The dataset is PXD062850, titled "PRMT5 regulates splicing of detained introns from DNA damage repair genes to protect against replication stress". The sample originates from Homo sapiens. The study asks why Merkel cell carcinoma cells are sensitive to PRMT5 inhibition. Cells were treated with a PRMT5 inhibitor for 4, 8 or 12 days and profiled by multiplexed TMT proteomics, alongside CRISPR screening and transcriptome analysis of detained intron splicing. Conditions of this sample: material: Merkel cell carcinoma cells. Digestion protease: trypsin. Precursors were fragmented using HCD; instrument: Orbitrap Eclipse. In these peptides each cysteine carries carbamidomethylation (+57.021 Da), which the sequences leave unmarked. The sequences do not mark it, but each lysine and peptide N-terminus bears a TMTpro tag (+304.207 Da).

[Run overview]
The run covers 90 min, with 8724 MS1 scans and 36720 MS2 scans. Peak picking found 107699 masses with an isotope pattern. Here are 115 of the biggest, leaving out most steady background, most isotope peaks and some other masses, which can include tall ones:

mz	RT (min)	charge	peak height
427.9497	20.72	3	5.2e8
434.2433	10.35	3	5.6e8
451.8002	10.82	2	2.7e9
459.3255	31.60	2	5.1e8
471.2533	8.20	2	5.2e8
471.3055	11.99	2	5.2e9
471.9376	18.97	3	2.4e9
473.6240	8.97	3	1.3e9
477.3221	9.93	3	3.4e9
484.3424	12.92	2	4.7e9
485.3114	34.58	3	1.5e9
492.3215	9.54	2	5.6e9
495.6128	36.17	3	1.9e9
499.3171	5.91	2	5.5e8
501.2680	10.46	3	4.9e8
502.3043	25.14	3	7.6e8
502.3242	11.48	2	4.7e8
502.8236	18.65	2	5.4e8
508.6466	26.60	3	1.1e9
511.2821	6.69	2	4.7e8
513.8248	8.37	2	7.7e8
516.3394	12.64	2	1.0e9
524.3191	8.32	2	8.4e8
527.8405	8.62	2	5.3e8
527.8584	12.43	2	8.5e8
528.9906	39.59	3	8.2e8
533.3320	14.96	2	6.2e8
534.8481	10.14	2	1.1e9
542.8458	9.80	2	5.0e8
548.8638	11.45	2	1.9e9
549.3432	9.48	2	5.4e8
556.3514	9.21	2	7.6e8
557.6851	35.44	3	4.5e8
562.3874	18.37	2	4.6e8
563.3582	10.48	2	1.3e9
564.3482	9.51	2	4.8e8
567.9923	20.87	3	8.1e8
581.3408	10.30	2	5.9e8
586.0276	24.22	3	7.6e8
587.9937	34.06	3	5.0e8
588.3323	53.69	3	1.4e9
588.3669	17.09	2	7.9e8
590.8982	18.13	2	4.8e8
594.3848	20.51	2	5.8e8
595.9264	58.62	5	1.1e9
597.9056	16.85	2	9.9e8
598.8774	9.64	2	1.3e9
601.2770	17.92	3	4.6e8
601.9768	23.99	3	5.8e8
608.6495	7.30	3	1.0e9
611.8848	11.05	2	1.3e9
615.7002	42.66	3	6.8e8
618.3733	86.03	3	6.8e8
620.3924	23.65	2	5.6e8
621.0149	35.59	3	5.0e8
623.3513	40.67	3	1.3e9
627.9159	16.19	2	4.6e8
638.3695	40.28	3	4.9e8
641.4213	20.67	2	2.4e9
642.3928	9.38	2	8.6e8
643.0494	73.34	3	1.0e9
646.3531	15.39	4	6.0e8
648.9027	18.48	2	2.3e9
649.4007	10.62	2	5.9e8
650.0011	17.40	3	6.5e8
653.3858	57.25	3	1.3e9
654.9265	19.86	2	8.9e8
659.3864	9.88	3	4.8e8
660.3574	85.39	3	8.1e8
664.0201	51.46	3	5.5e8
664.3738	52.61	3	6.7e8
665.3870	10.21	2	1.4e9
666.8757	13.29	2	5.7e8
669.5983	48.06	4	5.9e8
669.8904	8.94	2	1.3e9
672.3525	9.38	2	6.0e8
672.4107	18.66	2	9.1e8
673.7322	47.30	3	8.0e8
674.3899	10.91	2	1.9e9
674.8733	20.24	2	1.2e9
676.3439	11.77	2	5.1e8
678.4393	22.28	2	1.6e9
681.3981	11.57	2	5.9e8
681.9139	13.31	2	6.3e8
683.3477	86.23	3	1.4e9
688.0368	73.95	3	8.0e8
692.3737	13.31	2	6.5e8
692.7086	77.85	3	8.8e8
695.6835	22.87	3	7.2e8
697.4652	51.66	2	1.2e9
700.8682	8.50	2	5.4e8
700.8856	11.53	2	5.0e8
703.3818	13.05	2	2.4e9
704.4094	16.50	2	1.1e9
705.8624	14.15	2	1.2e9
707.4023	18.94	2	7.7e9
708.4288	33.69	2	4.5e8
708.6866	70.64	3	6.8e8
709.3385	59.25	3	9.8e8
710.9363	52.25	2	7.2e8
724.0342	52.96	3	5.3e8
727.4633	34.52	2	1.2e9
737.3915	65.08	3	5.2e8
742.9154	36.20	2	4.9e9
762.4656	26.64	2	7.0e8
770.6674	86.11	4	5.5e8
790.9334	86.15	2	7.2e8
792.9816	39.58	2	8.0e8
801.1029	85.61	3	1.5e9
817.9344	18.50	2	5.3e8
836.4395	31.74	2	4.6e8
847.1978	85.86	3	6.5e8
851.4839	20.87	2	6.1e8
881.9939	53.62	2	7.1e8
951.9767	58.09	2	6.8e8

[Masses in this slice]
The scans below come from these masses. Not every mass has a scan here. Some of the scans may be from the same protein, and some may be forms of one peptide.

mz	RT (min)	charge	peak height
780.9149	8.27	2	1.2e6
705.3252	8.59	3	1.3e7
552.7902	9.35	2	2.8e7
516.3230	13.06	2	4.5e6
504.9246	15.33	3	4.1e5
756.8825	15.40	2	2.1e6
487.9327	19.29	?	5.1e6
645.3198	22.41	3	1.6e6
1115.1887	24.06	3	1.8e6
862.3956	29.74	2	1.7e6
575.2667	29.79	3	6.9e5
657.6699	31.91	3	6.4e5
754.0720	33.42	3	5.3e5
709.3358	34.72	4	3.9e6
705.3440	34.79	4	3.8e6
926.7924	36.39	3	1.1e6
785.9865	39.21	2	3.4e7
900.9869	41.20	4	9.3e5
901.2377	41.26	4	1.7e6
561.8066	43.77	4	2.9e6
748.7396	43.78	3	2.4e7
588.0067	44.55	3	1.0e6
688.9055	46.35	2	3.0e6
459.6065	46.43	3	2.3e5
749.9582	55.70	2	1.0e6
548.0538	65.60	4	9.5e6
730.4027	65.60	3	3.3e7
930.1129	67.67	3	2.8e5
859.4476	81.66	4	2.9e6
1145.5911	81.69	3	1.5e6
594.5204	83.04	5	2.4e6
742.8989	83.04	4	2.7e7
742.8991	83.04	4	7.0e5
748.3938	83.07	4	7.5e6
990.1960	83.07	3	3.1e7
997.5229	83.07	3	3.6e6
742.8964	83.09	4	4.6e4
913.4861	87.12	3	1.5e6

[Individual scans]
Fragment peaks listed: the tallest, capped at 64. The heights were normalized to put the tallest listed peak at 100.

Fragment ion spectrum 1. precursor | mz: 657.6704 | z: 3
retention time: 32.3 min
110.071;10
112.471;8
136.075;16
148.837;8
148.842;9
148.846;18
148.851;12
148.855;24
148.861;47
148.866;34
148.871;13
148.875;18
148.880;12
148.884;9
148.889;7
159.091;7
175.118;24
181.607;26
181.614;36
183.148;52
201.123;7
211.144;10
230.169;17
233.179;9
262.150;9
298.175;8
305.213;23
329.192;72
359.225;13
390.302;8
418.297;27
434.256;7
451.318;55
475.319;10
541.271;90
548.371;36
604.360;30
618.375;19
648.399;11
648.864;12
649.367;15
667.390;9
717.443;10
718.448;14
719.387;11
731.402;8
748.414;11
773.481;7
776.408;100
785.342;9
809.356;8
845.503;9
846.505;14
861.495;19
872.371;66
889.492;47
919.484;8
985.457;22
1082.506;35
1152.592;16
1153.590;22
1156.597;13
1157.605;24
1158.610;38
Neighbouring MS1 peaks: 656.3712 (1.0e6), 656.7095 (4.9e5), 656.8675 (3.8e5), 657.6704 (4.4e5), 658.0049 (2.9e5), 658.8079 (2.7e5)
Fragment ions: 175.118 [y1] | 329.192 [y3] | 541.271 [y5] | 785.342 [y7] | 872.371 [y8] | 985.457 [y9] | 1082.506 [y10] | 418.297 [b1] | 475.319 [b2] | 604.360 [b3] | 719.387 [b4] | 776.408 [b5] | 889.492 [b6] | 390.302 [a1] | 748.414 [a5] | 861.495 [a6] | 298.175 [PIS internal] | 305.213 [cleaved tag]
Proposed peptide: LGEN[+0.9840]GLPISEDPDGPR
Conf.: 0.99
Runners-up: none found

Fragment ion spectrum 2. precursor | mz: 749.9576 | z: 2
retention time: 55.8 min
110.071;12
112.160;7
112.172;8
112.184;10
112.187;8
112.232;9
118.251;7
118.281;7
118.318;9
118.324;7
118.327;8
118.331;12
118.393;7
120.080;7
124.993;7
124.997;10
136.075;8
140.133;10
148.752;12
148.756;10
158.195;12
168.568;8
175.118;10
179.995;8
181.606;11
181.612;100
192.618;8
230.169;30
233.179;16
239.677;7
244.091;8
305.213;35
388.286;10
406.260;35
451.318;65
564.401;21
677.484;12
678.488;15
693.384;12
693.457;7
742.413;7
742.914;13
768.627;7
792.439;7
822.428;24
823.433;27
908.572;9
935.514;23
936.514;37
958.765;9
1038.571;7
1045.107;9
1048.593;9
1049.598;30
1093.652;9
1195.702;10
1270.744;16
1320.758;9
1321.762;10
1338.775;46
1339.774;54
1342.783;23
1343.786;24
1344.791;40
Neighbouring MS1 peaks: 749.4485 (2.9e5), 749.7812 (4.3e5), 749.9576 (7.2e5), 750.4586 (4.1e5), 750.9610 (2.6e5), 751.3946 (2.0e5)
Fragment ions: 451.318 [y1] | 564.401 [y2] | 677.484 [y3] | 1093.652 [y6] | 406.260 [b1] | 693.384 [b3] | 822.428 [b4] | 935.514 [b5] | 1048.593 [b6] | 305.213 [cleaved tag]
Proposed peptide: TWTELLK
Conf.: 0.95
Runners-up: none found

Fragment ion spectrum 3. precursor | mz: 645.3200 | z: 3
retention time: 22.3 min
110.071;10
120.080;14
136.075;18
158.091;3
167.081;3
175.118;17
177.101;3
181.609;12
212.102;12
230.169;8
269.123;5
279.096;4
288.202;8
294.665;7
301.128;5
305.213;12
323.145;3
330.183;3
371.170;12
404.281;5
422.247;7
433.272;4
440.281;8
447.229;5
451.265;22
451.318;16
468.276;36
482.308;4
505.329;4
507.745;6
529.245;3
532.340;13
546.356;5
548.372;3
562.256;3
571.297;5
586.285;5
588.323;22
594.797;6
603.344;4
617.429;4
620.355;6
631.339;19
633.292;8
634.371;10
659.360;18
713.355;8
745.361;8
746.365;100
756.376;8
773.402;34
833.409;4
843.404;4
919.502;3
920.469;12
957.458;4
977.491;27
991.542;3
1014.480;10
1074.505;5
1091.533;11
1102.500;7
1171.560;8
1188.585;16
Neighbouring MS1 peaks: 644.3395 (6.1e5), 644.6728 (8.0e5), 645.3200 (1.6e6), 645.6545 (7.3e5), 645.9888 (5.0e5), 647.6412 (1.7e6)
Fragment ions: 175.118 [y1] | 288.202 [y2] | 451.265 [y3] | 588.323 [y4] | 294.665 [y4++] | 659.360 [y5] | 330.183 [y5++] | 773.402 [y6] | 920.469 [y7] | 977.491 [y8] | 1091.533 [y9] | 1188.585 [y10] | 594.797 [y10++] | 468.276 [b1] | 631.339 [b2] | 746.365 [b3] | 957.458 [b5] | 1014.480 [b6] | 158.091 [y1-NH3] | 571.297 [y4-NH3] | 756.376 [y6-NH3] | 1074.505 [y9-NH3] | 1171.560 [y10-NH3] | 586.285 [y10-NH3++] | 440.281 [a1] | 603.344 [a2] | 212.102 [PN internal] | 269.123 [PNG internal] | 279.096 [YD internal] | 301.128 [HY internal] | 323.145 [NAH internal] | 110.071 [immonium H] | 120.080 [immonium F] | 136.075 [immonium Y] | 305.213 [cleaved tag]
Proposed peptide: YYDPNGFNAHYLR
Conf.: 0.99
Runners-up: none found

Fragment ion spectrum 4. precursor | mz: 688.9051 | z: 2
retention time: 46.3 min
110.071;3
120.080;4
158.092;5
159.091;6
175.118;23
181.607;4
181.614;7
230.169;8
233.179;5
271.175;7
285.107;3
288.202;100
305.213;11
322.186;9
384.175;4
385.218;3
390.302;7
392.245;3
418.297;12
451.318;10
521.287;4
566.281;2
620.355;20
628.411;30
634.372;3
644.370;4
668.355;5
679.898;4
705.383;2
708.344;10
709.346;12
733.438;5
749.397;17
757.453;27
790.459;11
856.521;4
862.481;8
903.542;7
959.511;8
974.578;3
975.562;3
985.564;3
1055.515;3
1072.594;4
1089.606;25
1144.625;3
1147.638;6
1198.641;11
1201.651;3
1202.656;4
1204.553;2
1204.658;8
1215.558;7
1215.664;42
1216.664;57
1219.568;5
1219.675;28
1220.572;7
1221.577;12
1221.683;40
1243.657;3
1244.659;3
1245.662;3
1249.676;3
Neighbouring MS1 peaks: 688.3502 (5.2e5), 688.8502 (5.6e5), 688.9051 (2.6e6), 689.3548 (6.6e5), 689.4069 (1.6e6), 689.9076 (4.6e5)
Fragment ions: 175.118 [y1] | 288.202 [y2] | 644.370 [y6] | 757.453 [y7] | 959.511 [y9] | 418.297 [b1] | 620.355 [b3] | 733.438 [b4] | 790.459 [b5] | 903.542 [b6] | 974.578 [b7] | 1089.606 [b8] | 158.092 [y1-NH3] | 271.175 [y2-NH3] | 385.218 [y3-H2O] | 390.302 [a1] | 679.898 [precursor-H2O++] | 305.213 [cleaved tag]
Proposed peptide: ISDIGLADLR
Conf.: 0.99
Runners-up: none found

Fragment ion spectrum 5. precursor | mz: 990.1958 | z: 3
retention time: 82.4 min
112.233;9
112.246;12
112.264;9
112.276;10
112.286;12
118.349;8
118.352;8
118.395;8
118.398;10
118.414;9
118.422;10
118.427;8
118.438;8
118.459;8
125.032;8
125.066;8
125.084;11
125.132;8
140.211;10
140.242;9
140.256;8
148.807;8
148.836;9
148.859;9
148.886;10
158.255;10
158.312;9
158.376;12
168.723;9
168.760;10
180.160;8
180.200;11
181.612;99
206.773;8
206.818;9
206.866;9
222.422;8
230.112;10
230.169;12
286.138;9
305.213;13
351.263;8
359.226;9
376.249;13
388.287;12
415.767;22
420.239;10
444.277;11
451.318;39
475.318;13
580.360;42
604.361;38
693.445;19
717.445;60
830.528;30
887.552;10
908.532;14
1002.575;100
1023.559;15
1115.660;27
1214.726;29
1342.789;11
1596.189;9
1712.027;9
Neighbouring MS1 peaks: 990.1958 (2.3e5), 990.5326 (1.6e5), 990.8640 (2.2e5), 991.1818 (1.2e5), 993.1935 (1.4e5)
Fragment ions: 451.318 [y1] | 580.360 [y2] | 693.445 [y3] | 908.532 [y5] | 1023.559 [y6] | 376.249 [b1] | 475.318 [b2] | 604.361 [b3] | 717.445 [b4] | 830.528 [b5] | 887.552 [b6] | 1002.575 [b7] | 1115.660 [b8] | 1214.726 [b9] | 1342.789 [b10] | 286.138 [LGD internal] | 305.213 [cleaved tag]
Proposed peptide: AVELLGDIVQNCSLEDSQIEK
Conf.: 0.99
Runners-up: none found

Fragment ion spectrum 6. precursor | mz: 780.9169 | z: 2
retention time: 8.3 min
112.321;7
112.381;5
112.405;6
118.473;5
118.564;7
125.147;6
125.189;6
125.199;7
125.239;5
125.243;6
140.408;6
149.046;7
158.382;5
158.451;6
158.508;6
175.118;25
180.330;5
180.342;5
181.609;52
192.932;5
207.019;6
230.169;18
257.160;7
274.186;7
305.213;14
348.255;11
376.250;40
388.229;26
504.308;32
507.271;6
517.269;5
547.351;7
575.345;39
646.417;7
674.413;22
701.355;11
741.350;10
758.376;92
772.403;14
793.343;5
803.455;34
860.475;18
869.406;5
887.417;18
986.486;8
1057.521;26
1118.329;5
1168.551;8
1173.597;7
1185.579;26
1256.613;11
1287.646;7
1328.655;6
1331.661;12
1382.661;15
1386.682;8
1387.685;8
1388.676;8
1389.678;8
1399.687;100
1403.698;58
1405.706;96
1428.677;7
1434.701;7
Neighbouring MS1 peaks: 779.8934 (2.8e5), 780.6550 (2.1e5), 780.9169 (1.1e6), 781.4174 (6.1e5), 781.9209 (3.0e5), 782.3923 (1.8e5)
Fragment ions: 175.118 [y1] | 274.186 [y2] | 388.229 [y3] | 517.269 [y4] | 701.355 [y6] | 758.376 [y7] | 887.417 [y8] | 986.486 [y9] | 1057.521 [y10] | 1185.579 [y11] | 376.250 [b1] | 504.308 [b2] | 575.345 [b3] | 674.413 [b4] | 803.455 [b5] | 860.475 [b6] | 1173.597 [b9] | 1287.646 [b10] | 257.160 [y2-NH3] | 741.350 [y7-NH3] | 869.406 [y8-H2O] | 1168.551 [y11-NH3] | 348.255 [a1] | 547.351 [a3] | 646.417 [a4] | 772.403 [precursor-NH3++] | 305.213 [cleaved tag]
Proposed peptide: AQAVEGPSENVR
Conf.: 0.99
Runners-up: none found

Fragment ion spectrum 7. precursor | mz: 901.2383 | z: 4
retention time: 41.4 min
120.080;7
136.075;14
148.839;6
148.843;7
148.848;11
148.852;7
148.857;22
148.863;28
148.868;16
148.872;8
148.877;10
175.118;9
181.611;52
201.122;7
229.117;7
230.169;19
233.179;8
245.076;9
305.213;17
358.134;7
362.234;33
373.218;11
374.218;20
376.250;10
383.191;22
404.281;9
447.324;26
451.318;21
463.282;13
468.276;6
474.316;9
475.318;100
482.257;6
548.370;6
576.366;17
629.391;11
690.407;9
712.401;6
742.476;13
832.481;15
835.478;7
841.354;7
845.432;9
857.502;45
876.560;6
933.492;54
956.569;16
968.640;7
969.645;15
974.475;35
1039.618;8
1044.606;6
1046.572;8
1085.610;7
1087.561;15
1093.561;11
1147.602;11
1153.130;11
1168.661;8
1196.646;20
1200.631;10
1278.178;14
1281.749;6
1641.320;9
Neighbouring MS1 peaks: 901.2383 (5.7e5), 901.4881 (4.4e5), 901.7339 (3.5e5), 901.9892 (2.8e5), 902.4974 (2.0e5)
Fragment ions: 175.118 [y1] | 373.218 [y3] | 876.560 [y5] | 1039.618 [y6] | 1168.661 [y7] | 1281.749 [y8] | 1044.606 [y12++] | 1153.130 [y14++] | 1196.646 [y15++] | 1278.178 [y16++] | 376.250 [b1] | 463.282 [b2] | 576.366 [b3] | 690.407 [b4] | 933.492 [b7] | 1046.572 [b8] | 548.370 [a3] | 358.134 [NGAD internal] | 136.075 [immonium Y] | 305.213 [cleaved tag]
Proposed peptide: ASLNGADIYSGCCTLKIEYAKPTR via the M+1 peak
Conf.: 0.99
Runners-up: none found

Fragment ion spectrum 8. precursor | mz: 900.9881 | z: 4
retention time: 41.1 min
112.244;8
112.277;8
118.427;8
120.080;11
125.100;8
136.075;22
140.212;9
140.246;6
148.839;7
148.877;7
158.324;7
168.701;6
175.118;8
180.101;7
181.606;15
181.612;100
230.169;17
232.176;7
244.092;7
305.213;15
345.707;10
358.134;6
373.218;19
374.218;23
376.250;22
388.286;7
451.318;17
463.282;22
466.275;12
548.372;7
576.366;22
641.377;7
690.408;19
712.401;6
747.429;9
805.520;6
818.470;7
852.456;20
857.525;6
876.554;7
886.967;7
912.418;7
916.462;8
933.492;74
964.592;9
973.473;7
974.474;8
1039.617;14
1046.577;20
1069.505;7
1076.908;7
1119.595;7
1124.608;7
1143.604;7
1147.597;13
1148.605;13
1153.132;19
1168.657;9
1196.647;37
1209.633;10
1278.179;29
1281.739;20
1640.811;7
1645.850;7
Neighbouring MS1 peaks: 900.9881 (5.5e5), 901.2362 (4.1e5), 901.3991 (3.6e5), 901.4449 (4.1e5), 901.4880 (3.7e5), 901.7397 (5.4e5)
Fragment ions: 175.118 [y1] | 373.218 [y3] | 805.520 [y4] | 876.554 [y5] | 1039.617 [y6] | 1168.657 [y7] | 1281.739 [y8] | 641.377 [y8++] | 857.525 [y9++] | 964.592 [y11++] | 1153.132 [y14++] | 1196.647 [y15++] | 1278.179 [y16++] | 852.456 [y16+++] | 376.250 [b1] | 463.282 [b2] | 576.366 [b3] | 690.408 [b4] | 747.429 [b5] | 818.470 [b6] | 933.492 [b7] | 1046.577 [b8] | 1209.633 [b9] | 1076.908 [b21+++] | 916.462 [b7-NH3] | 548.372 [a3] | 244.092 [GAD internal] | 358.134 [NGAD internal] | 136.075 [immonium Y] | 305.213 [cleaved tag]
Proposed peptide: ASLNGADIYSGCCTLKIEYAKPTR
Conf.: 0.99
Runners-up: none found

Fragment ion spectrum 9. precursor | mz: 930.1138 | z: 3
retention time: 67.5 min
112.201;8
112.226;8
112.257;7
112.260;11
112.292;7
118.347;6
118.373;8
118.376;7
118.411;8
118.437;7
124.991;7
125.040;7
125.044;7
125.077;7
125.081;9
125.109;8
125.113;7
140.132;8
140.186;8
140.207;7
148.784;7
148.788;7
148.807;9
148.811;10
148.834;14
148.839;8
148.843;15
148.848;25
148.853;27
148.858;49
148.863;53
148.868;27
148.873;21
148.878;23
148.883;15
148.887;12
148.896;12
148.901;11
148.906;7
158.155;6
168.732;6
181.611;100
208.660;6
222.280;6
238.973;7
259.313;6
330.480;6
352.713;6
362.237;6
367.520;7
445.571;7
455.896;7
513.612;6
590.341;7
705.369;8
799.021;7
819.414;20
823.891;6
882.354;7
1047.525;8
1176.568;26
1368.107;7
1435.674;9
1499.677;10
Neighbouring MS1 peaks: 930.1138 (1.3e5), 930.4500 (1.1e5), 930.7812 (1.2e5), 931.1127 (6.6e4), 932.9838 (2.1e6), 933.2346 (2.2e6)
Fragment ions: none
Proposed peptide: no reliable match

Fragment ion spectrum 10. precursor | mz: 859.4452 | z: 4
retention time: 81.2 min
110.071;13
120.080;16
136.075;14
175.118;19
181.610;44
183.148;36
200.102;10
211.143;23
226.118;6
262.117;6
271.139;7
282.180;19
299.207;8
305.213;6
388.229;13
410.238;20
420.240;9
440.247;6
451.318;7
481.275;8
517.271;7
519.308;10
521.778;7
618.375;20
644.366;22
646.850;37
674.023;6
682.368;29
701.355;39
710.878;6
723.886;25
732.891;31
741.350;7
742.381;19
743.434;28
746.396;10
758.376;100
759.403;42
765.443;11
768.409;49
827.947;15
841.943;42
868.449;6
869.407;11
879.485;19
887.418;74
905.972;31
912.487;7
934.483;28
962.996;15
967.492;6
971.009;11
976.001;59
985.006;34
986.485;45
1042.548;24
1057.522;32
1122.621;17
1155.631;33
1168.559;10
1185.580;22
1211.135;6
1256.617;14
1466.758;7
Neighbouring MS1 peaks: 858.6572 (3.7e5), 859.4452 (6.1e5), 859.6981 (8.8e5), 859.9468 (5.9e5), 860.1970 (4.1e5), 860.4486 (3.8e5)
Against scan 6, this peptide measures about 1873.93 Da heavier. Recurring here: scan 6's y3, y4, y6, y7, y8, y9, y10 and y11.
Fragment ions: 175.118 [y1] | 388.229 [y3] | 517.271 [y4] | 701.355 [y6] | 758.376 [y7] | 887.418 [y8] | 986.485 [y9] | 1057.522 [y10] | 1185.580 [y11] | 1256.617 [y12] | 1466.758 [y14] | 420.240 [b1] | 519.308 [b2] | 618.375 [b3] | 765.443 [b4] | 879.485 [b5] | 1042.548 [b6] | 1155.631 [b7] | 646.850 [b8++] | 682.368 [b9++] | 732.891 [b10++] | 768.409 [b11++] | 841.943 [b12++] | 905.972 [b13++] | 934.483 [b14++] | 985.006 [b15++] | 741.350 [y7-NH3] | 869.407 [y8-H2O] | 1168.559 [y11-NH3] | 723.886 [b10-H2O++] | 759.403 [b11-H2O++] | 976.001 [b15-H2O++] | 183.148 [PL-CO internal] | 200.102 [AQ internal] | 211.143 [PL internal] | 262.117 [FN internal] | 271.139 [AQA internal] | 282.180 [PLA internal] | 410.238 [PLAQ internal] | 481.275 [PLAQA internal] | 110.071 [immonium H] | 120.080 [immonium F] | 136.075 [immonium Y] | 305.213 [cleaved tag]
Proposed peptide: DVVFNYLHATAFQGTPLAQAVEGPSENVR
Conf.: 0.99
Runners-up: none found
Probable co-eluting peptide: GPGQVPTATSALSLELQEVEPLGLPQASPSR [z=4] - 644.366 [b4] | 742.381 [y7] | 743.434 [b5] | 912.487 [y9] | 1122.621 [y11]

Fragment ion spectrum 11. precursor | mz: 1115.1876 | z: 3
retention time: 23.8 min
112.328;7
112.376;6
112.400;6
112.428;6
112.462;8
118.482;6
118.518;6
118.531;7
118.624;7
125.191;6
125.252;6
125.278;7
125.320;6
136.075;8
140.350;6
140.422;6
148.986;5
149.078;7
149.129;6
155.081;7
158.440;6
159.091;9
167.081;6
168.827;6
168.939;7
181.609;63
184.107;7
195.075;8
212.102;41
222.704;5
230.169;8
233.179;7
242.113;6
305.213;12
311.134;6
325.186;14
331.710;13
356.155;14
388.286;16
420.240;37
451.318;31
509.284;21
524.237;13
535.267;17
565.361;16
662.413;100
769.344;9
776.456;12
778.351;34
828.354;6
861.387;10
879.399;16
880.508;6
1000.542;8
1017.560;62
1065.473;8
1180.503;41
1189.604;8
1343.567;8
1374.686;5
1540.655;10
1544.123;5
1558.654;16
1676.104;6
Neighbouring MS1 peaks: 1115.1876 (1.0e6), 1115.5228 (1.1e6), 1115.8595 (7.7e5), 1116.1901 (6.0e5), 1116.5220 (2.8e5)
Fragment ions: 451.318 [y1] | 565.361 [y2] | 662.413 [y3] | 331.710 [y3++] | 776.456 [y4] | 1017.560 [y7] | 509.284 [y7++] | 1189.604 [y9] | 1374.686 [y11] | 420.240 [b1] | 535.267 [b2] | 778.351 [b4] | 879.399 [b5] | 1065.473 [b6] | 1180.503 [b7] | 1343.567 [b8] | 1558.654 [b10] | 1000.542 [y7-NH3] | 861.387 [b5-H2O] | 1540.655 [b10-H2O] | 155.081 [PG internal] | 184.107 [NP-CO internal] | 212.102 [NP internal] | 242.113 [PGS internal] | 325.186 [PNL internal] | 356.155 [PGSN internal] | 136.075 [immonium Y] | 159.091 [immonium W] | 305.213 [cleaved tag]
Proposed peptide: N[+0.9840]DQDTWDYTNPNLSGQGDPGSNPNK
Conf.: 0.99
Runners-up: none found

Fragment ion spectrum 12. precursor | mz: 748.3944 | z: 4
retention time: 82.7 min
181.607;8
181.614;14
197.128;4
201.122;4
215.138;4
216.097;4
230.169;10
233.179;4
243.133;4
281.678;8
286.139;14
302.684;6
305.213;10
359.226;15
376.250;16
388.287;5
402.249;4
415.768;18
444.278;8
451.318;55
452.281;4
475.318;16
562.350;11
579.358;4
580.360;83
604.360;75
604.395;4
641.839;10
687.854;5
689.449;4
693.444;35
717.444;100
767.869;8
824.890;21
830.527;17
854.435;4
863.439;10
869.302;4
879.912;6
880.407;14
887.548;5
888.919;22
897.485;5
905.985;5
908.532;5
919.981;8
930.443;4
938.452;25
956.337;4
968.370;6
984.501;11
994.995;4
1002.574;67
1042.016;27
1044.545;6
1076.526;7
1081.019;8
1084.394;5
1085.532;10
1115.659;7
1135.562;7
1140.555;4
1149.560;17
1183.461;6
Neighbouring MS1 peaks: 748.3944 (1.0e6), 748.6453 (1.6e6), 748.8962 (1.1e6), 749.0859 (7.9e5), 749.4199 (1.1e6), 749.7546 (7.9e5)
Relative to scan 5, the neutral mass is about 21.98 Da heavier. Shared peaks include scan 5's b5, b6, b7, b8, y1, y2, y3 and y5.
Fragment ions: 451.318 [y1] | 580.360 [y2] | 693.444 [y3] | 908.532 [y5] | 687.854 [y9++] | 767.869 [y10++] | 824.890 [y11++] | 888.919 [y12++] | 938.452 [y13++] | 994.995 [y14++] | 1081.019 [y16++] | 376.250 [b1] | 475.318 [b2] | 604.360 [b3] | 717.444 [b4] | 830.527 [b5] | 887.548 [b6] | 1002.574 [b7] | 1115.659 [b8] | 562.350 [y2-H2O] | 281.678 [y2-H2O++] | 402.249 [y4-H2O++] | 879.912 [y12-H2O++] | 880.407 [y12-NH3++] | 689.449 [a4] | 201.122 [SL internal] | 215.138 [EL-CO internal] | 216.097 [SQ internal] | 243.133 [EL internal] | 286.139 [LGD internal] | 305.213 [cleaved tag]
Proposed peptide: AVELLGDIVQNCSLEDSQIEK with a sodium ion in place of a proton (+21.982 Da) (unlocalised)
Conf.: 0.90
Runners-up: none found

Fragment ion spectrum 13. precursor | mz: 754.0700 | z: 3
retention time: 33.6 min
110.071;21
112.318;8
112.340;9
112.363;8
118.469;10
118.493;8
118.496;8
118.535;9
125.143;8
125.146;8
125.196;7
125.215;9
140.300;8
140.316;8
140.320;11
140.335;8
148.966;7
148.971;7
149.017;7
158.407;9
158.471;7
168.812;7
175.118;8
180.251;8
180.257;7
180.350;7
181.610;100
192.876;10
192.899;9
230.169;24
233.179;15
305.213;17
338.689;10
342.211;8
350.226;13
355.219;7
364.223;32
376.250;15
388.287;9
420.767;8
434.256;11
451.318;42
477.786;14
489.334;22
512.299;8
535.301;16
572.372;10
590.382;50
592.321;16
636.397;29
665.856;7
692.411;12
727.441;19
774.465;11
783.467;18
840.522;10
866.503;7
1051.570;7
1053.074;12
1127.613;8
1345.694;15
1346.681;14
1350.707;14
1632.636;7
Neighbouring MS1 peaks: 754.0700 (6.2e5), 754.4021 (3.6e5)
Fragment ions: 451.318 [y1] | 636.397 [y3] | 783.467 [y4] | 376.250 [b1] | 489.334 [b2] | 590.382 [b3] | 727.441 [b4] | 364.223 [b4++] | 840.522 [b5] | 420.767 [b5++] | 477.786 [b6++] | 535.301 [b7++] | 592.321 [b8++] | 665.856 [b9++] | 866.503 [y5-CH4SO] | 1127.613 [y7-CH4SO] | 572.372 [b3-H2O] | 355.219 [b4-H2O++] | 110.071 [immonium H] | 305.213 [cleaved tag]
Proposed peptide: AITHLNN[+0.9840]NFM[+15.9949]FGQK
Conf.: 0.85
Runners-up: AITHLNNN[+0.9840]FM[+15.9949]FGQK, 0.05
The site of the modification is ambiguous.

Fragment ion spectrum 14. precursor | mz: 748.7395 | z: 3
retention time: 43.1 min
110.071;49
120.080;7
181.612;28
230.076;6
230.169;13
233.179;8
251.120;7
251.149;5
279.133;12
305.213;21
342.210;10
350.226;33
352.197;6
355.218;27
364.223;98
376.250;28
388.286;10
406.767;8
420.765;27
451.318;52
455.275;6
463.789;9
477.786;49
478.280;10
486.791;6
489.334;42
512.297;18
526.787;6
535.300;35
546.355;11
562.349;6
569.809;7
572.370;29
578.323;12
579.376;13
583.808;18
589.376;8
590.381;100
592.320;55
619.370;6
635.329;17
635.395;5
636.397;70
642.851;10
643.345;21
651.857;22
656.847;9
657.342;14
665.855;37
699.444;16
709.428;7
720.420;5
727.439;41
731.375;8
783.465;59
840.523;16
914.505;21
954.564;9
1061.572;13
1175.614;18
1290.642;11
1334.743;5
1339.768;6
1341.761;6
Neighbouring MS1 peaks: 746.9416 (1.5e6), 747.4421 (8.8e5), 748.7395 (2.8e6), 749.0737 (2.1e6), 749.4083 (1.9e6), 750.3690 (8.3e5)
Against scan 13, this peptide measures about 15.99 Da lighter. Shared peaks include scan 13's b5++, b6++, b7++, b8++, b9++, y1, y3 and y4.
Fragment ions: 451.318 [y1] | 579.376 [y2] | 636.397 [y3] | 783.465 [y4] | 914.505 [y5] | 1061.572 [y6] | 1175.614 [y7] | 1290.642 [y8] | 376.250 [b1] | 489.334 [b2] | 590.381 [b3] | 727.439 [b4] | 364.223 [b4++] | 840.523 [b5] | 420.765 [b5++] | 954.564 [b6] | 477.786 [b6++] | 535.300 [b7++] | 592.320 [b8++] | 665.855 [b9++] | 731.375 [b10++] | 562.349 [y2-NH3] | 619.370 [y3-NH3] | 572.370 [b3-H2O] | 709.428 [b4-H2O] | 355.218 [b4-H2O++] | 526.787 [b7-NH3++] | 583.808 [b8-NH3++] | 656.847 [b9-H2O++] | 657.342 [b9-NH3++] | 699.444 [a4] | 230.076 [NN[+0.9840] internal] | 251.149 [HL internal] | 352.197 [ITH internal] | 110.071 [immonium H] | 120.080 [immonium F] | 305.213 [cleaved tag]
Proposed peptide: AITHLNN[+0.9840]NFMFGQK
Conf.: 0.98
Runners-up: none found

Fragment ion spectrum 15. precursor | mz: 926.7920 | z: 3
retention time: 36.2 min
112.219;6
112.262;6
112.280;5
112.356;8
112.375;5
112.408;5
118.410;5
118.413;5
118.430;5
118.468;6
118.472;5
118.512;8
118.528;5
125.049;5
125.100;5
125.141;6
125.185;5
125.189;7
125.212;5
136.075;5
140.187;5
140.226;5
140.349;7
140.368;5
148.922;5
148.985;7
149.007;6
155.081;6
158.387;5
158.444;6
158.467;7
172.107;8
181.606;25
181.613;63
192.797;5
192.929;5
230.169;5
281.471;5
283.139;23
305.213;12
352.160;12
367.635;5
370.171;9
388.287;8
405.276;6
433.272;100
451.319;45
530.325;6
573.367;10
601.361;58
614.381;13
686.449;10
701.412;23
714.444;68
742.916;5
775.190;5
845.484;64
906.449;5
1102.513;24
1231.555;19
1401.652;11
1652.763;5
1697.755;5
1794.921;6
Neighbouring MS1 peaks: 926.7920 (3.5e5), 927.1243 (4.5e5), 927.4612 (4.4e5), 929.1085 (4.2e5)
Fragment ions: 451.319 [y1] | 614.381 [y2] | 701.412 [y3] | 1102.513 [y7] | 1231.555 [y8] | 1401.652 [y10] | 433.272 [b1] | 530.325 [b2] | 601.361 [b3] | 714.444 [b4] | 845.484 [b5] | 405.276 [a1] | 573.367 [a3] | 686.449 [a4] | 155.081 [PG internal] | 283.139 [PGQ internal] | 370.171 [PGQS internal] | 136.075 [immonium Y] | 305.213 [cleaved tag]
Proposed peptide: QPAIMPGQSYGLEDGS[-18.0106]CSYK
Conf.: 0.45
Runners-up: QPAIMPGQSYGLED[-18.0106]GSCSYK, 0.40
The site of the modification is ambiguous.

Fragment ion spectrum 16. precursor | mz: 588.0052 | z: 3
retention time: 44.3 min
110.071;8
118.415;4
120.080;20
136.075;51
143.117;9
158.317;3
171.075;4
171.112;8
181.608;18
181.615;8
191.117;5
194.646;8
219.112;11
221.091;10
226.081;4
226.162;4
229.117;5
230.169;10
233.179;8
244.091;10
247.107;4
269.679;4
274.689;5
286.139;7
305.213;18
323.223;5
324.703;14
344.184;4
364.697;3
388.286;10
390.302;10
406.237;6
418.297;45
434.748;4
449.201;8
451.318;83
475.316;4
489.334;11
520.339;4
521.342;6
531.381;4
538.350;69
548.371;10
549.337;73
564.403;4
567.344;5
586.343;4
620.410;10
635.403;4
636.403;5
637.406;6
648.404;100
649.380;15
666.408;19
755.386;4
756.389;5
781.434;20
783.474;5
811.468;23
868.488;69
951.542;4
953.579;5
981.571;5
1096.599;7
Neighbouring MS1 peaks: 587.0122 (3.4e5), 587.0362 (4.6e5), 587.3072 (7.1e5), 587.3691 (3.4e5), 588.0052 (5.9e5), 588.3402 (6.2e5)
Fragment ions: 451.318 [y1] | 226.162 [y1++] | 538.350 [y2] | 269.679 [y2++] | 666.408 [y3] | 781.434 [y4] | 951.542 [y6] | 418.297 [b1] | 549.337 [b2] | 648.404 [b3] | 811.468 [b4] | 868.488 [b5] | 981.571 [b6] | 1096.599 [b7] | 520.339 [y2-H2O] | 649.380 [y3-NH3] | 324.703 [y3-H2O++] | 390.302 [a1] | 521.342 [a2] | 620.410 [a3] | 783.474 [a4] | 953.579 [a6] | 143.117 [GL-CO internal] | 171.112 [GL internal] | 221.091 [YG internal] | 229.117 [LD internal] | 244.091 [DQ internal] | 286.139 [GLD internal] | 449.201 [YGLD internal] | 136.075 [immonium Y] | 305.213 [cleaved tag]
Proposed peptide: LMVYGLDQSK
Conf.: 0.99
Runners-up: none found

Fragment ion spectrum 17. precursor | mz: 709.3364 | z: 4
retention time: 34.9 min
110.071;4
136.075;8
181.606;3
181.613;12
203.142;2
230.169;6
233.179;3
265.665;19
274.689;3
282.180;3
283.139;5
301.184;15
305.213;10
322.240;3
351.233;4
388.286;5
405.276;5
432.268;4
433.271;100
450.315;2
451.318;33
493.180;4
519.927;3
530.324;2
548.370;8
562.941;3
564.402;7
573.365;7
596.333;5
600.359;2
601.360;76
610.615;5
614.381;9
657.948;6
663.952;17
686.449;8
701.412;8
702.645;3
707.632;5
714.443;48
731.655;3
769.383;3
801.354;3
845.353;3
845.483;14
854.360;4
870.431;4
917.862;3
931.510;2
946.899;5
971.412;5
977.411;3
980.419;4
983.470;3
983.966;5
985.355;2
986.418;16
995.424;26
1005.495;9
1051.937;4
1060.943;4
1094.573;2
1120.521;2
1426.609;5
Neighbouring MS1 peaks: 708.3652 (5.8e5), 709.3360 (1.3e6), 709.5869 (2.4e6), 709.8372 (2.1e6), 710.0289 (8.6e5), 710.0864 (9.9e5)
Fragment ions: 451.318 [y1] | 614.381 [y2] | 701.412 [y3] | 1005.495 [y6] | 1120.521 [y7] | 854.360 [y12++] | 946.899 [y14++] | 995.424 [y15++] | 1060.943 [y16++] | 433.271 [b1] | 530.324 [b2] | 601.360 [b3] | 714.443 [b4] | 845.483 [b5] | 845.353 [y12-H2O++] | 986.418 [y15-H2O++] | 1051.937 [y16-H2O++] | 405.276 [a1] | 573.365 [a3] | 686.449 [a4] | 282.180 [PAI internal] | 283.139 [PGQ internal] | 136.075 [immonium Y] | 305.213 [cleaved tag]
Proposed peptide: QPAIMPGQSYGLEDGSCSYK, carrying a calcium ion in place of two protons (+37.947 Da) at an undetermined site
Conf.: 0.90
Runners-up: none found

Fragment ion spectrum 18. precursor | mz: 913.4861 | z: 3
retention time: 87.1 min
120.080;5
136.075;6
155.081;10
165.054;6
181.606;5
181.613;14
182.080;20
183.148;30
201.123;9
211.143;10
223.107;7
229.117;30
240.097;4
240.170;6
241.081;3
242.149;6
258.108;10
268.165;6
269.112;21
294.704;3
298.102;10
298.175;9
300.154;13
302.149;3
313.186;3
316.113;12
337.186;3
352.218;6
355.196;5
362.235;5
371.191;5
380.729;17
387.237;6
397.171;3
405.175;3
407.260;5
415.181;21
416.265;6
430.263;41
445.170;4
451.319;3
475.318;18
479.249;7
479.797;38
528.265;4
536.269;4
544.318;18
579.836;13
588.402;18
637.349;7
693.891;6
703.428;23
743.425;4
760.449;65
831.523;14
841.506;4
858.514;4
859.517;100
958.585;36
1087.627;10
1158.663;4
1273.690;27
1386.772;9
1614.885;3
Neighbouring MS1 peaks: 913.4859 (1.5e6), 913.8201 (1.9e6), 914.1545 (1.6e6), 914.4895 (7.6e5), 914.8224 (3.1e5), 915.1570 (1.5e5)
Fragment ions: 182.080 [y1] | 269.112 [y2] | 479.249 [y4] | 536.269 [y5] | 362.235 [b1] | 475.318 [b2] | 588.402 [b3] | 703.428 [b4] | 760.449 [b5] | 859.517 [b6] | 958.585 [b7] | 1087.627 [b8] | 1158.663 [b9] | 1273.690 [b10] | 1386.772 [b11] | 1614.885 [b13] | 841.506 [b6-H2O] | 831.523 [a6] | 155.081 [GP internal] | 183.148 [PI-CO internal] | 201.123 [IS internal] | 211.143 [PI internal] | 229.117 [ID internal] | 240.097 [QE-H2O internal] | 242.149 [LQ internal] | 258.108 [QE internal] | 268.165 [GPI internal] | 298.102 [EAD-H2O internal] | 298.175 [PIS internal] | 300.154 [VEA internal] | 302.149 [FGP internal] | 313.186 [ALQ internal] | 316.113 [EAD internal] | 355.196 [GPIS internal] | 371.191 [LQE internal] | 405.175 [QEF internal] | 415.181 [VEAD internal] | 120.080 [immonium F] | 136.075 [immonium Y]
Proposed peptide: GLIDGVVEADLVEALQEFGPISY
Conf.: 0.99
Runners-up: none found

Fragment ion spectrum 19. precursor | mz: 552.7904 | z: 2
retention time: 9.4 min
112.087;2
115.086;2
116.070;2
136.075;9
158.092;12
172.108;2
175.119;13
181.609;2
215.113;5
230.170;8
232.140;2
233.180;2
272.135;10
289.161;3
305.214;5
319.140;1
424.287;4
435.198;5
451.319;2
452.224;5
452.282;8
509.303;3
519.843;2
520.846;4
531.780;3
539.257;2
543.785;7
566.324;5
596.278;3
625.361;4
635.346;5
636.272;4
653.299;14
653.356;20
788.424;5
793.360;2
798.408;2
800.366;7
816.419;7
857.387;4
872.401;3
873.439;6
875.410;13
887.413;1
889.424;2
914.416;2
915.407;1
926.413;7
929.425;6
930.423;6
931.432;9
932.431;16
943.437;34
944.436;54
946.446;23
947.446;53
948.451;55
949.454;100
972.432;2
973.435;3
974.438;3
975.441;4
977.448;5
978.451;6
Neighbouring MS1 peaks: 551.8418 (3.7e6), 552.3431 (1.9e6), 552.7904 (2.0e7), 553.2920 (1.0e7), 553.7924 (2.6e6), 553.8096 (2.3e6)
Fragment ions: 175.119 [y1] | 232.140 [y2] | 289.161 [y3] | 452.224 [y4] | 539.257 [y5] | 596.278 [y6] | 653.299 [y7] | 452.282 [b1] | 509.303 [b2] | 566.324 [b3] | 653.356 [b4] | 816.419 [b5] | 873.439 [b6] | 158.092 [y1-NH3] | 215.113 [y2-NH3] | 272.135 [y3-NH3] | 435.198 [y4-NH3] | 636.272 [y7-NH3] | 635.346 [b4-H2O] | 798.408 [b5-H2O] | 424.287 [a1] | 625.361 [a4] | 788.424 [a5] | 543.785 [precursor-H2O++] | 112.087 [immonium R-NH3] | 136.075 [immonium Y] | 305.214 [cleaved tag]
Proposed peptide: FGGSYGGR
Conf.: 0.99
Runners-up: none found

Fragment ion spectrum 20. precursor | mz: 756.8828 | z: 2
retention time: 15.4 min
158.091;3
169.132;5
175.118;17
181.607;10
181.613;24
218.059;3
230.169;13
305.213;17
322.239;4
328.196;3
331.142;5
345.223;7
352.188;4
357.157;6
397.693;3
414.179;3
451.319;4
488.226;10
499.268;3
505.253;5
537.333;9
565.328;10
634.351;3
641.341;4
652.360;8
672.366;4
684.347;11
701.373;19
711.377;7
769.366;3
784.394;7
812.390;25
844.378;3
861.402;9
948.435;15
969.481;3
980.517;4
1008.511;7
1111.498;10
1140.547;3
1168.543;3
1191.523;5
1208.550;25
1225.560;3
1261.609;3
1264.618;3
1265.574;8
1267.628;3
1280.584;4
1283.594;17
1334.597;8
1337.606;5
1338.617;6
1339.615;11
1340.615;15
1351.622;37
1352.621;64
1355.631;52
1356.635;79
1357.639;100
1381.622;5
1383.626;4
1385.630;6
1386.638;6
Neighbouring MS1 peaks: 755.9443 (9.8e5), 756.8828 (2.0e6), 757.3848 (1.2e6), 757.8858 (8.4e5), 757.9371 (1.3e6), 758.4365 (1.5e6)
Fragment ions: 175.118 [y1] | 345.223 [y3] | 505.253 [y4] | 701.373 [y6] | 861.402 [y7] | 948.435 [y8] | 1111.498 [y9] | 565.328 [b2] | 652.360 [b3] | 812.390 [b4] | 1008.511 [b6] | 1168.543 [b7] | 1225.560 [b8] | 158.091 [y1-NH3] | 328.196 [y3-NH3] | 488.226 [y4-NH3] | 684.347 [y6-NH3] | 844.378 [y7-NH3] | 634.351 [b3-H2O] | 537.333 [a2] | 784.394 [a4] | 980.517 [a6] | 1140.547 [a7] | 331.142 [CGL internal] | 357.157 [CPV internal] | 414.179 [PVCG internal] | 305.213 [cleaved tag]
Proposed peptide: PYSCPVCGLR
Conf.: 0.99
Runners-up: none found

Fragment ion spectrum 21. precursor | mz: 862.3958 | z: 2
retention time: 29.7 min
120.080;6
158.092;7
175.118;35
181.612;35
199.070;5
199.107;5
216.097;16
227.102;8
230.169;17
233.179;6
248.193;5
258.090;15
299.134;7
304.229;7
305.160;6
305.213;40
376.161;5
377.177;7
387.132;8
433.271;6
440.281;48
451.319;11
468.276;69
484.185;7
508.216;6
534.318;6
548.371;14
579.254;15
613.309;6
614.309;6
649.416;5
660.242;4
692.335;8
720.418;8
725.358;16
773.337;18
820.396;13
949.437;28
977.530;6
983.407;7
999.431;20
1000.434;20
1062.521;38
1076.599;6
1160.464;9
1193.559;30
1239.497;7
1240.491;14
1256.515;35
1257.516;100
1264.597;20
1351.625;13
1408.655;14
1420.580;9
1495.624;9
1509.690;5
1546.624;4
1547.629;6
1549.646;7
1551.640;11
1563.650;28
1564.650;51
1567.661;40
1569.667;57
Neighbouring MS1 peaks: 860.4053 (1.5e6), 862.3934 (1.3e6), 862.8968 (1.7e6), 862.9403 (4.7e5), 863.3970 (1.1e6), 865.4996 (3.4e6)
Fragment ions: 175.118 [y1] | 613.309 [y5] | 773.337 [y6] | 999.431 [y8] | 1256.515 [y10] | 468.276 [b1] | 725.358 [b3] | 158.092 [y1-NH3] | 305.160 [y2-NH3] | 1239.497 [y10-NH3] | 440.281 [a1] | 387.132 [CPE internal] | 484.185 [PCPE internal] | 120.080 [immonium F] | 305.213 [cleaved tag] | 1000.434 [y8 13C]
Proposed peptide: YPCPECGSFFR
Conf.: 0.99
Runners-up: none found

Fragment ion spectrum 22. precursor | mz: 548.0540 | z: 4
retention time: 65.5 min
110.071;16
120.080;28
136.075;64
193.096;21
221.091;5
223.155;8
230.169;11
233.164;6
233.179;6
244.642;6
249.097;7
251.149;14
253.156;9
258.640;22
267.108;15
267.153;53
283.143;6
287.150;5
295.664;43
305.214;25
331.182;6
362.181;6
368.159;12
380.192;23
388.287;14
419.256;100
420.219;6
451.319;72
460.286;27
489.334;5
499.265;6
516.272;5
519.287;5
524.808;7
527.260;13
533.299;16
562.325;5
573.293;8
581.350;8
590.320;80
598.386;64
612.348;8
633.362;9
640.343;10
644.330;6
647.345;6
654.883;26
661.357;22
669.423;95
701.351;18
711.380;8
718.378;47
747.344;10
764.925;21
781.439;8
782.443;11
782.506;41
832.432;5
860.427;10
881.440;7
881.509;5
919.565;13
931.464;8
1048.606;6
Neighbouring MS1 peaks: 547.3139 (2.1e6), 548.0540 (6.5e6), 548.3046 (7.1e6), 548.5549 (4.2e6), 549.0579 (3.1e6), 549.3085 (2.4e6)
Fragment ions: 451.319 [y1] | 598.386 [y2] | 669.423 [y3] | 782.506 [y4] | 919.565 [y5] | 460.286 [y5++] | 1048.606 [y6] | 524.808 [y6++] | 581.350 [y7++] | 654.883 [y8++] | 764.925 [y10++] | 419.256 [b1] | 533.299 [b2] | 590.320 [b3] | 661.357 [b4] | 718.378 [b5] | 881.440 [b6] | 516.272 [b2-NH3] | 573.293 [b3-NH3] | 644.330 [b4-NH3] | 701.351 [b5-NH3] | 562.325 [a3] | 633.362 [a4] | 193.096 [GY-CO internal] | 221.091 [GY internal] | 223.155 [HL-CO internal] | 249.097 [EH-H2O internal] | 251.149 [HL internal] | 267.108 [EH internal] | 362.181 [LEH-H2O internal] | 368.159 [GYF internal] | 380.192 [LEH internal] | 527.260 [FLEH internal] | 110.071 [immonium H] | 120.080 [immonium F] | 136.075 [immonium Y] | 305.214 [cleaved tag]
Proposed peptide: NNGAGYFLEHLAFK
Conf.: 0.99
Runners-up: none found

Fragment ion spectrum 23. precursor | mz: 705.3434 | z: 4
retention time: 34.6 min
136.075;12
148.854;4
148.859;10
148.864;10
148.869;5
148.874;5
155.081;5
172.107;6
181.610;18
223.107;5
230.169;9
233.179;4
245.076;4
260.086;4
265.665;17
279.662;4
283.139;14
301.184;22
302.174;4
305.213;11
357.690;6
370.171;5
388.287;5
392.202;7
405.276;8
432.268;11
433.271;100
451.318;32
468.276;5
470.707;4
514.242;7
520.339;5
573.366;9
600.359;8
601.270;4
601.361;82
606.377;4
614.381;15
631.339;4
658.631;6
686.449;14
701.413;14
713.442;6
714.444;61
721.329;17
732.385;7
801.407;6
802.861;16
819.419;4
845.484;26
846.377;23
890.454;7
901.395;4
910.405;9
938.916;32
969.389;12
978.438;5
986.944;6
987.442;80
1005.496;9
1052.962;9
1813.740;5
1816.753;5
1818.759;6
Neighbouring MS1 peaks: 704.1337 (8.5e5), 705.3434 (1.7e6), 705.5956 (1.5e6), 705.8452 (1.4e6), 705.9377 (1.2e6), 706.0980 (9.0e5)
Against scan 17, the neutral mass is about 15.97 Da lighter. Shared peaks include scan 17's b1, b3, b4, b5, y1, y2, y3 and y6. Shifted by that mass, divided by the ion's charge: scan 17's y12++ to 846.377, y14++ to 938.916, y15++ to 987.442, y16++ to 1052.962.
Fragment ions: 451.318 [y1] | 614.381 [y2] | 701.413 [y3] | 1005.496 [y6] | 721.329 [y10++] | 802.861 [y11++] | 846.377 [y12++] | 910.405 [y13++] | 938.916 [y14++] | 987.442 [y15++] | 1052.962 [y16++] | 433.271 [b1] | 601.361 [b3] | 714.444 [b4] | 845.484 [b5] | 901.395 [y13-H2O++] | 978.438 [y15-H2O++] | 405.276 [a1] | 573.366 [a3] | 686.449 [a4] | 155.081 [PG internal] | 283.139 [PGQ internal] | 370.171 [PGQS internal] | 136.075 [immonium Y] | 305.213 [cleaved tag]
Proposed peptide: QPAIMPGQSYGLEDGSCSYK + a sodium ion in place of a proton (+21.982 Da) (site open)
Conf.: 0.90
Runners-up: none found

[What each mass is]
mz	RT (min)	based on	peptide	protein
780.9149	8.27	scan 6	AQAVEGPSENVR	UQCRC1
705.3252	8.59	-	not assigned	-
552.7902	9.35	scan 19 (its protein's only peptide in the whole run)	FGGSYGGR	ZNF326 (rests on one peptide)
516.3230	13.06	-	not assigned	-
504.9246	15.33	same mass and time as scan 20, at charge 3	PYSCPVCGLR	PATZ1
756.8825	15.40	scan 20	PYSCPVCGLR	PATZ1
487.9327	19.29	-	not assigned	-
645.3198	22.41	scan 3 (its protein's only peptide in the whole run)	YYDPNGFNAHYLR	GAL3ST1 (rests on one peptide)
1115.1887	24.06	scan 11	N[+0.9840]DQDTWDYTNPNLSGQGDPGSNPNK	HNRNPL
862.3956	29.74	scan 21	YPCPECGSFFR	PATZ1
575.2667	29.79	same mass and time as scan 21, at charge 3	YPCPECGSFFR	PATZ1
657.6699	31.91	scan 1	LGEN[+0.9840]GLPISEDPDGPR	PATZ1
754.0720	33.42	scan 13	AITHLNN[+0.9840]NFM[+15.9949]FGQK (site uncertain)	HNRNPL
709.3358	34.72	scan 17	QPAIMPGQSYGLEDGSCSYK with a calcium ion in place of two protons (+37.947 Da) (unlocalised)	HNRNPL
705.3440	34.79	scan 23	QPAIMPGQSYGLEDGSCSYK with a sodium ion in place of a proton (+21.982 Da); the site is not settled	HNRNPL
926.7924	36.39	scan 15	QPAIMPGQSYGLEDGS[-18.0106]CSYK (site uncertain)	HNRNPL
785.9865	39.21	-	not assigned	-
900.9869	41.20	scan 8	ASLNGADIYSGCCTLKIEYAKPTR	HNRNPL
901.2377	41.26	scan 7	ASLNGADIYSGCCTLKIEYAKPTR via the M+1 peak	HNRNPL
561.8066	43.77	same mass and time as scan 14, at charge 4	AITHLNN[+0.9840]NFMFGQK	HNRNPL
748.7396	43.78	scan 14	AITHLNN[+0.9840]NFMFGQK	HNRNPL
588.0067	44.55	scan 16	LMVYGLDQSK	HNRNPL
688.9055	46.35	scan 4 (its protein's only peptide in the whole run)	ISDIGLADLR	ABCC5 (rests on one peptide)
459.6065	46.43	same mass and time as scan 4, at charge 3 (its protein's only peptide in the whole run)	ISDIGLADLR	ABCC5 (rests on one peptide)
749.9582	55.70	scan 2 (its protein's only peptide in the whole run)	TWTELLK	GTF3A (rests on one peptide)
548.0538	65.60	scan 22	NNGAGYFLEHLAFK	UQCRC1
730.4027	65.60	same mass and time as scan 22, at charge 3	NNGAGYFLEHLAFK	UQCRC1
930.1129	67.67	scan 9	not assigned	-
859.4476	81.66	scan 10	DVVFNYLHATAFQGTPLAQAVEGPSENVR	UQCRC1
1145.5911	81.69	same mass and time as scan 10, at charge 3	DVVFNYLHATAFQGTPLAQAVEGPSENVR	UQCRC1
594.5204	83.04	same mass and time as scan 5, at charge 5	AVELLGDIVQNCSLEDSQIEK	UQCRC1
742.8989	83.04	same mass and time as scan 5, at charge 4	AVELLGDIVQNCSLEDSQIEK	UQCRC1
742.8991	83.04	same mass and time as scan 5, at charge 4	AVELLGDIVQNCSLEDSQIEK	UQCRC1
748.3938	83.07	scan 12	AVELLGDIVQNCSLEDSQIEK with a sodium ion in place of a proton (+21.982 Da); the site is not settled	UQCRC1
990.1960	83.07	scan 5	AVELLGDIVQNCSLEDSQIEK	UQCRC1
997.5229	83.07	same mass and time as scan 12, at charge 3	AVELLGDIVQNCSLEDSQIEK, carrying a sodium ion in place of a proton (+21.982 Da) at an undetermined site	UQCRC1
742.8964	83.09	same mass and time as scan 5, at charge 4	AVELLGDIVQNCSLEDSQIEK	UQCRC1
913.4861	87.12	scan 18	GLIDGVVEADLVEALQEFGPISY	HNRNPL

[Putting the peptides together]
- Scans 1, 20 and 21: 3 peptides of POZ-, AT hook-, and zinc finger-containing protein 1 (PATZ1, Q9HBE1). These scans cover residues 331-346, 382-391 and 605-615 of its 687 residues.
- Scans 5, 6, 10, 12 and 22: 4 peptides of Cytochrome b-c1 complex subunit 1, mitochondrial (UQCRC1, P31930). These scans cover residues 86-99, 143-163 and 181-209 of its 480 residues.
- Scans 7, 8, 11, 13, 14, 15, 16, 17, 18 and 23: 6 peptides of Heterogeneous nuclear ribonucleoprotein L (HNRNPL, P14866). These scans cover residues 108-130, 249-272, 278-302, 384-393, 435-448 and 456-475 of its 589 residues.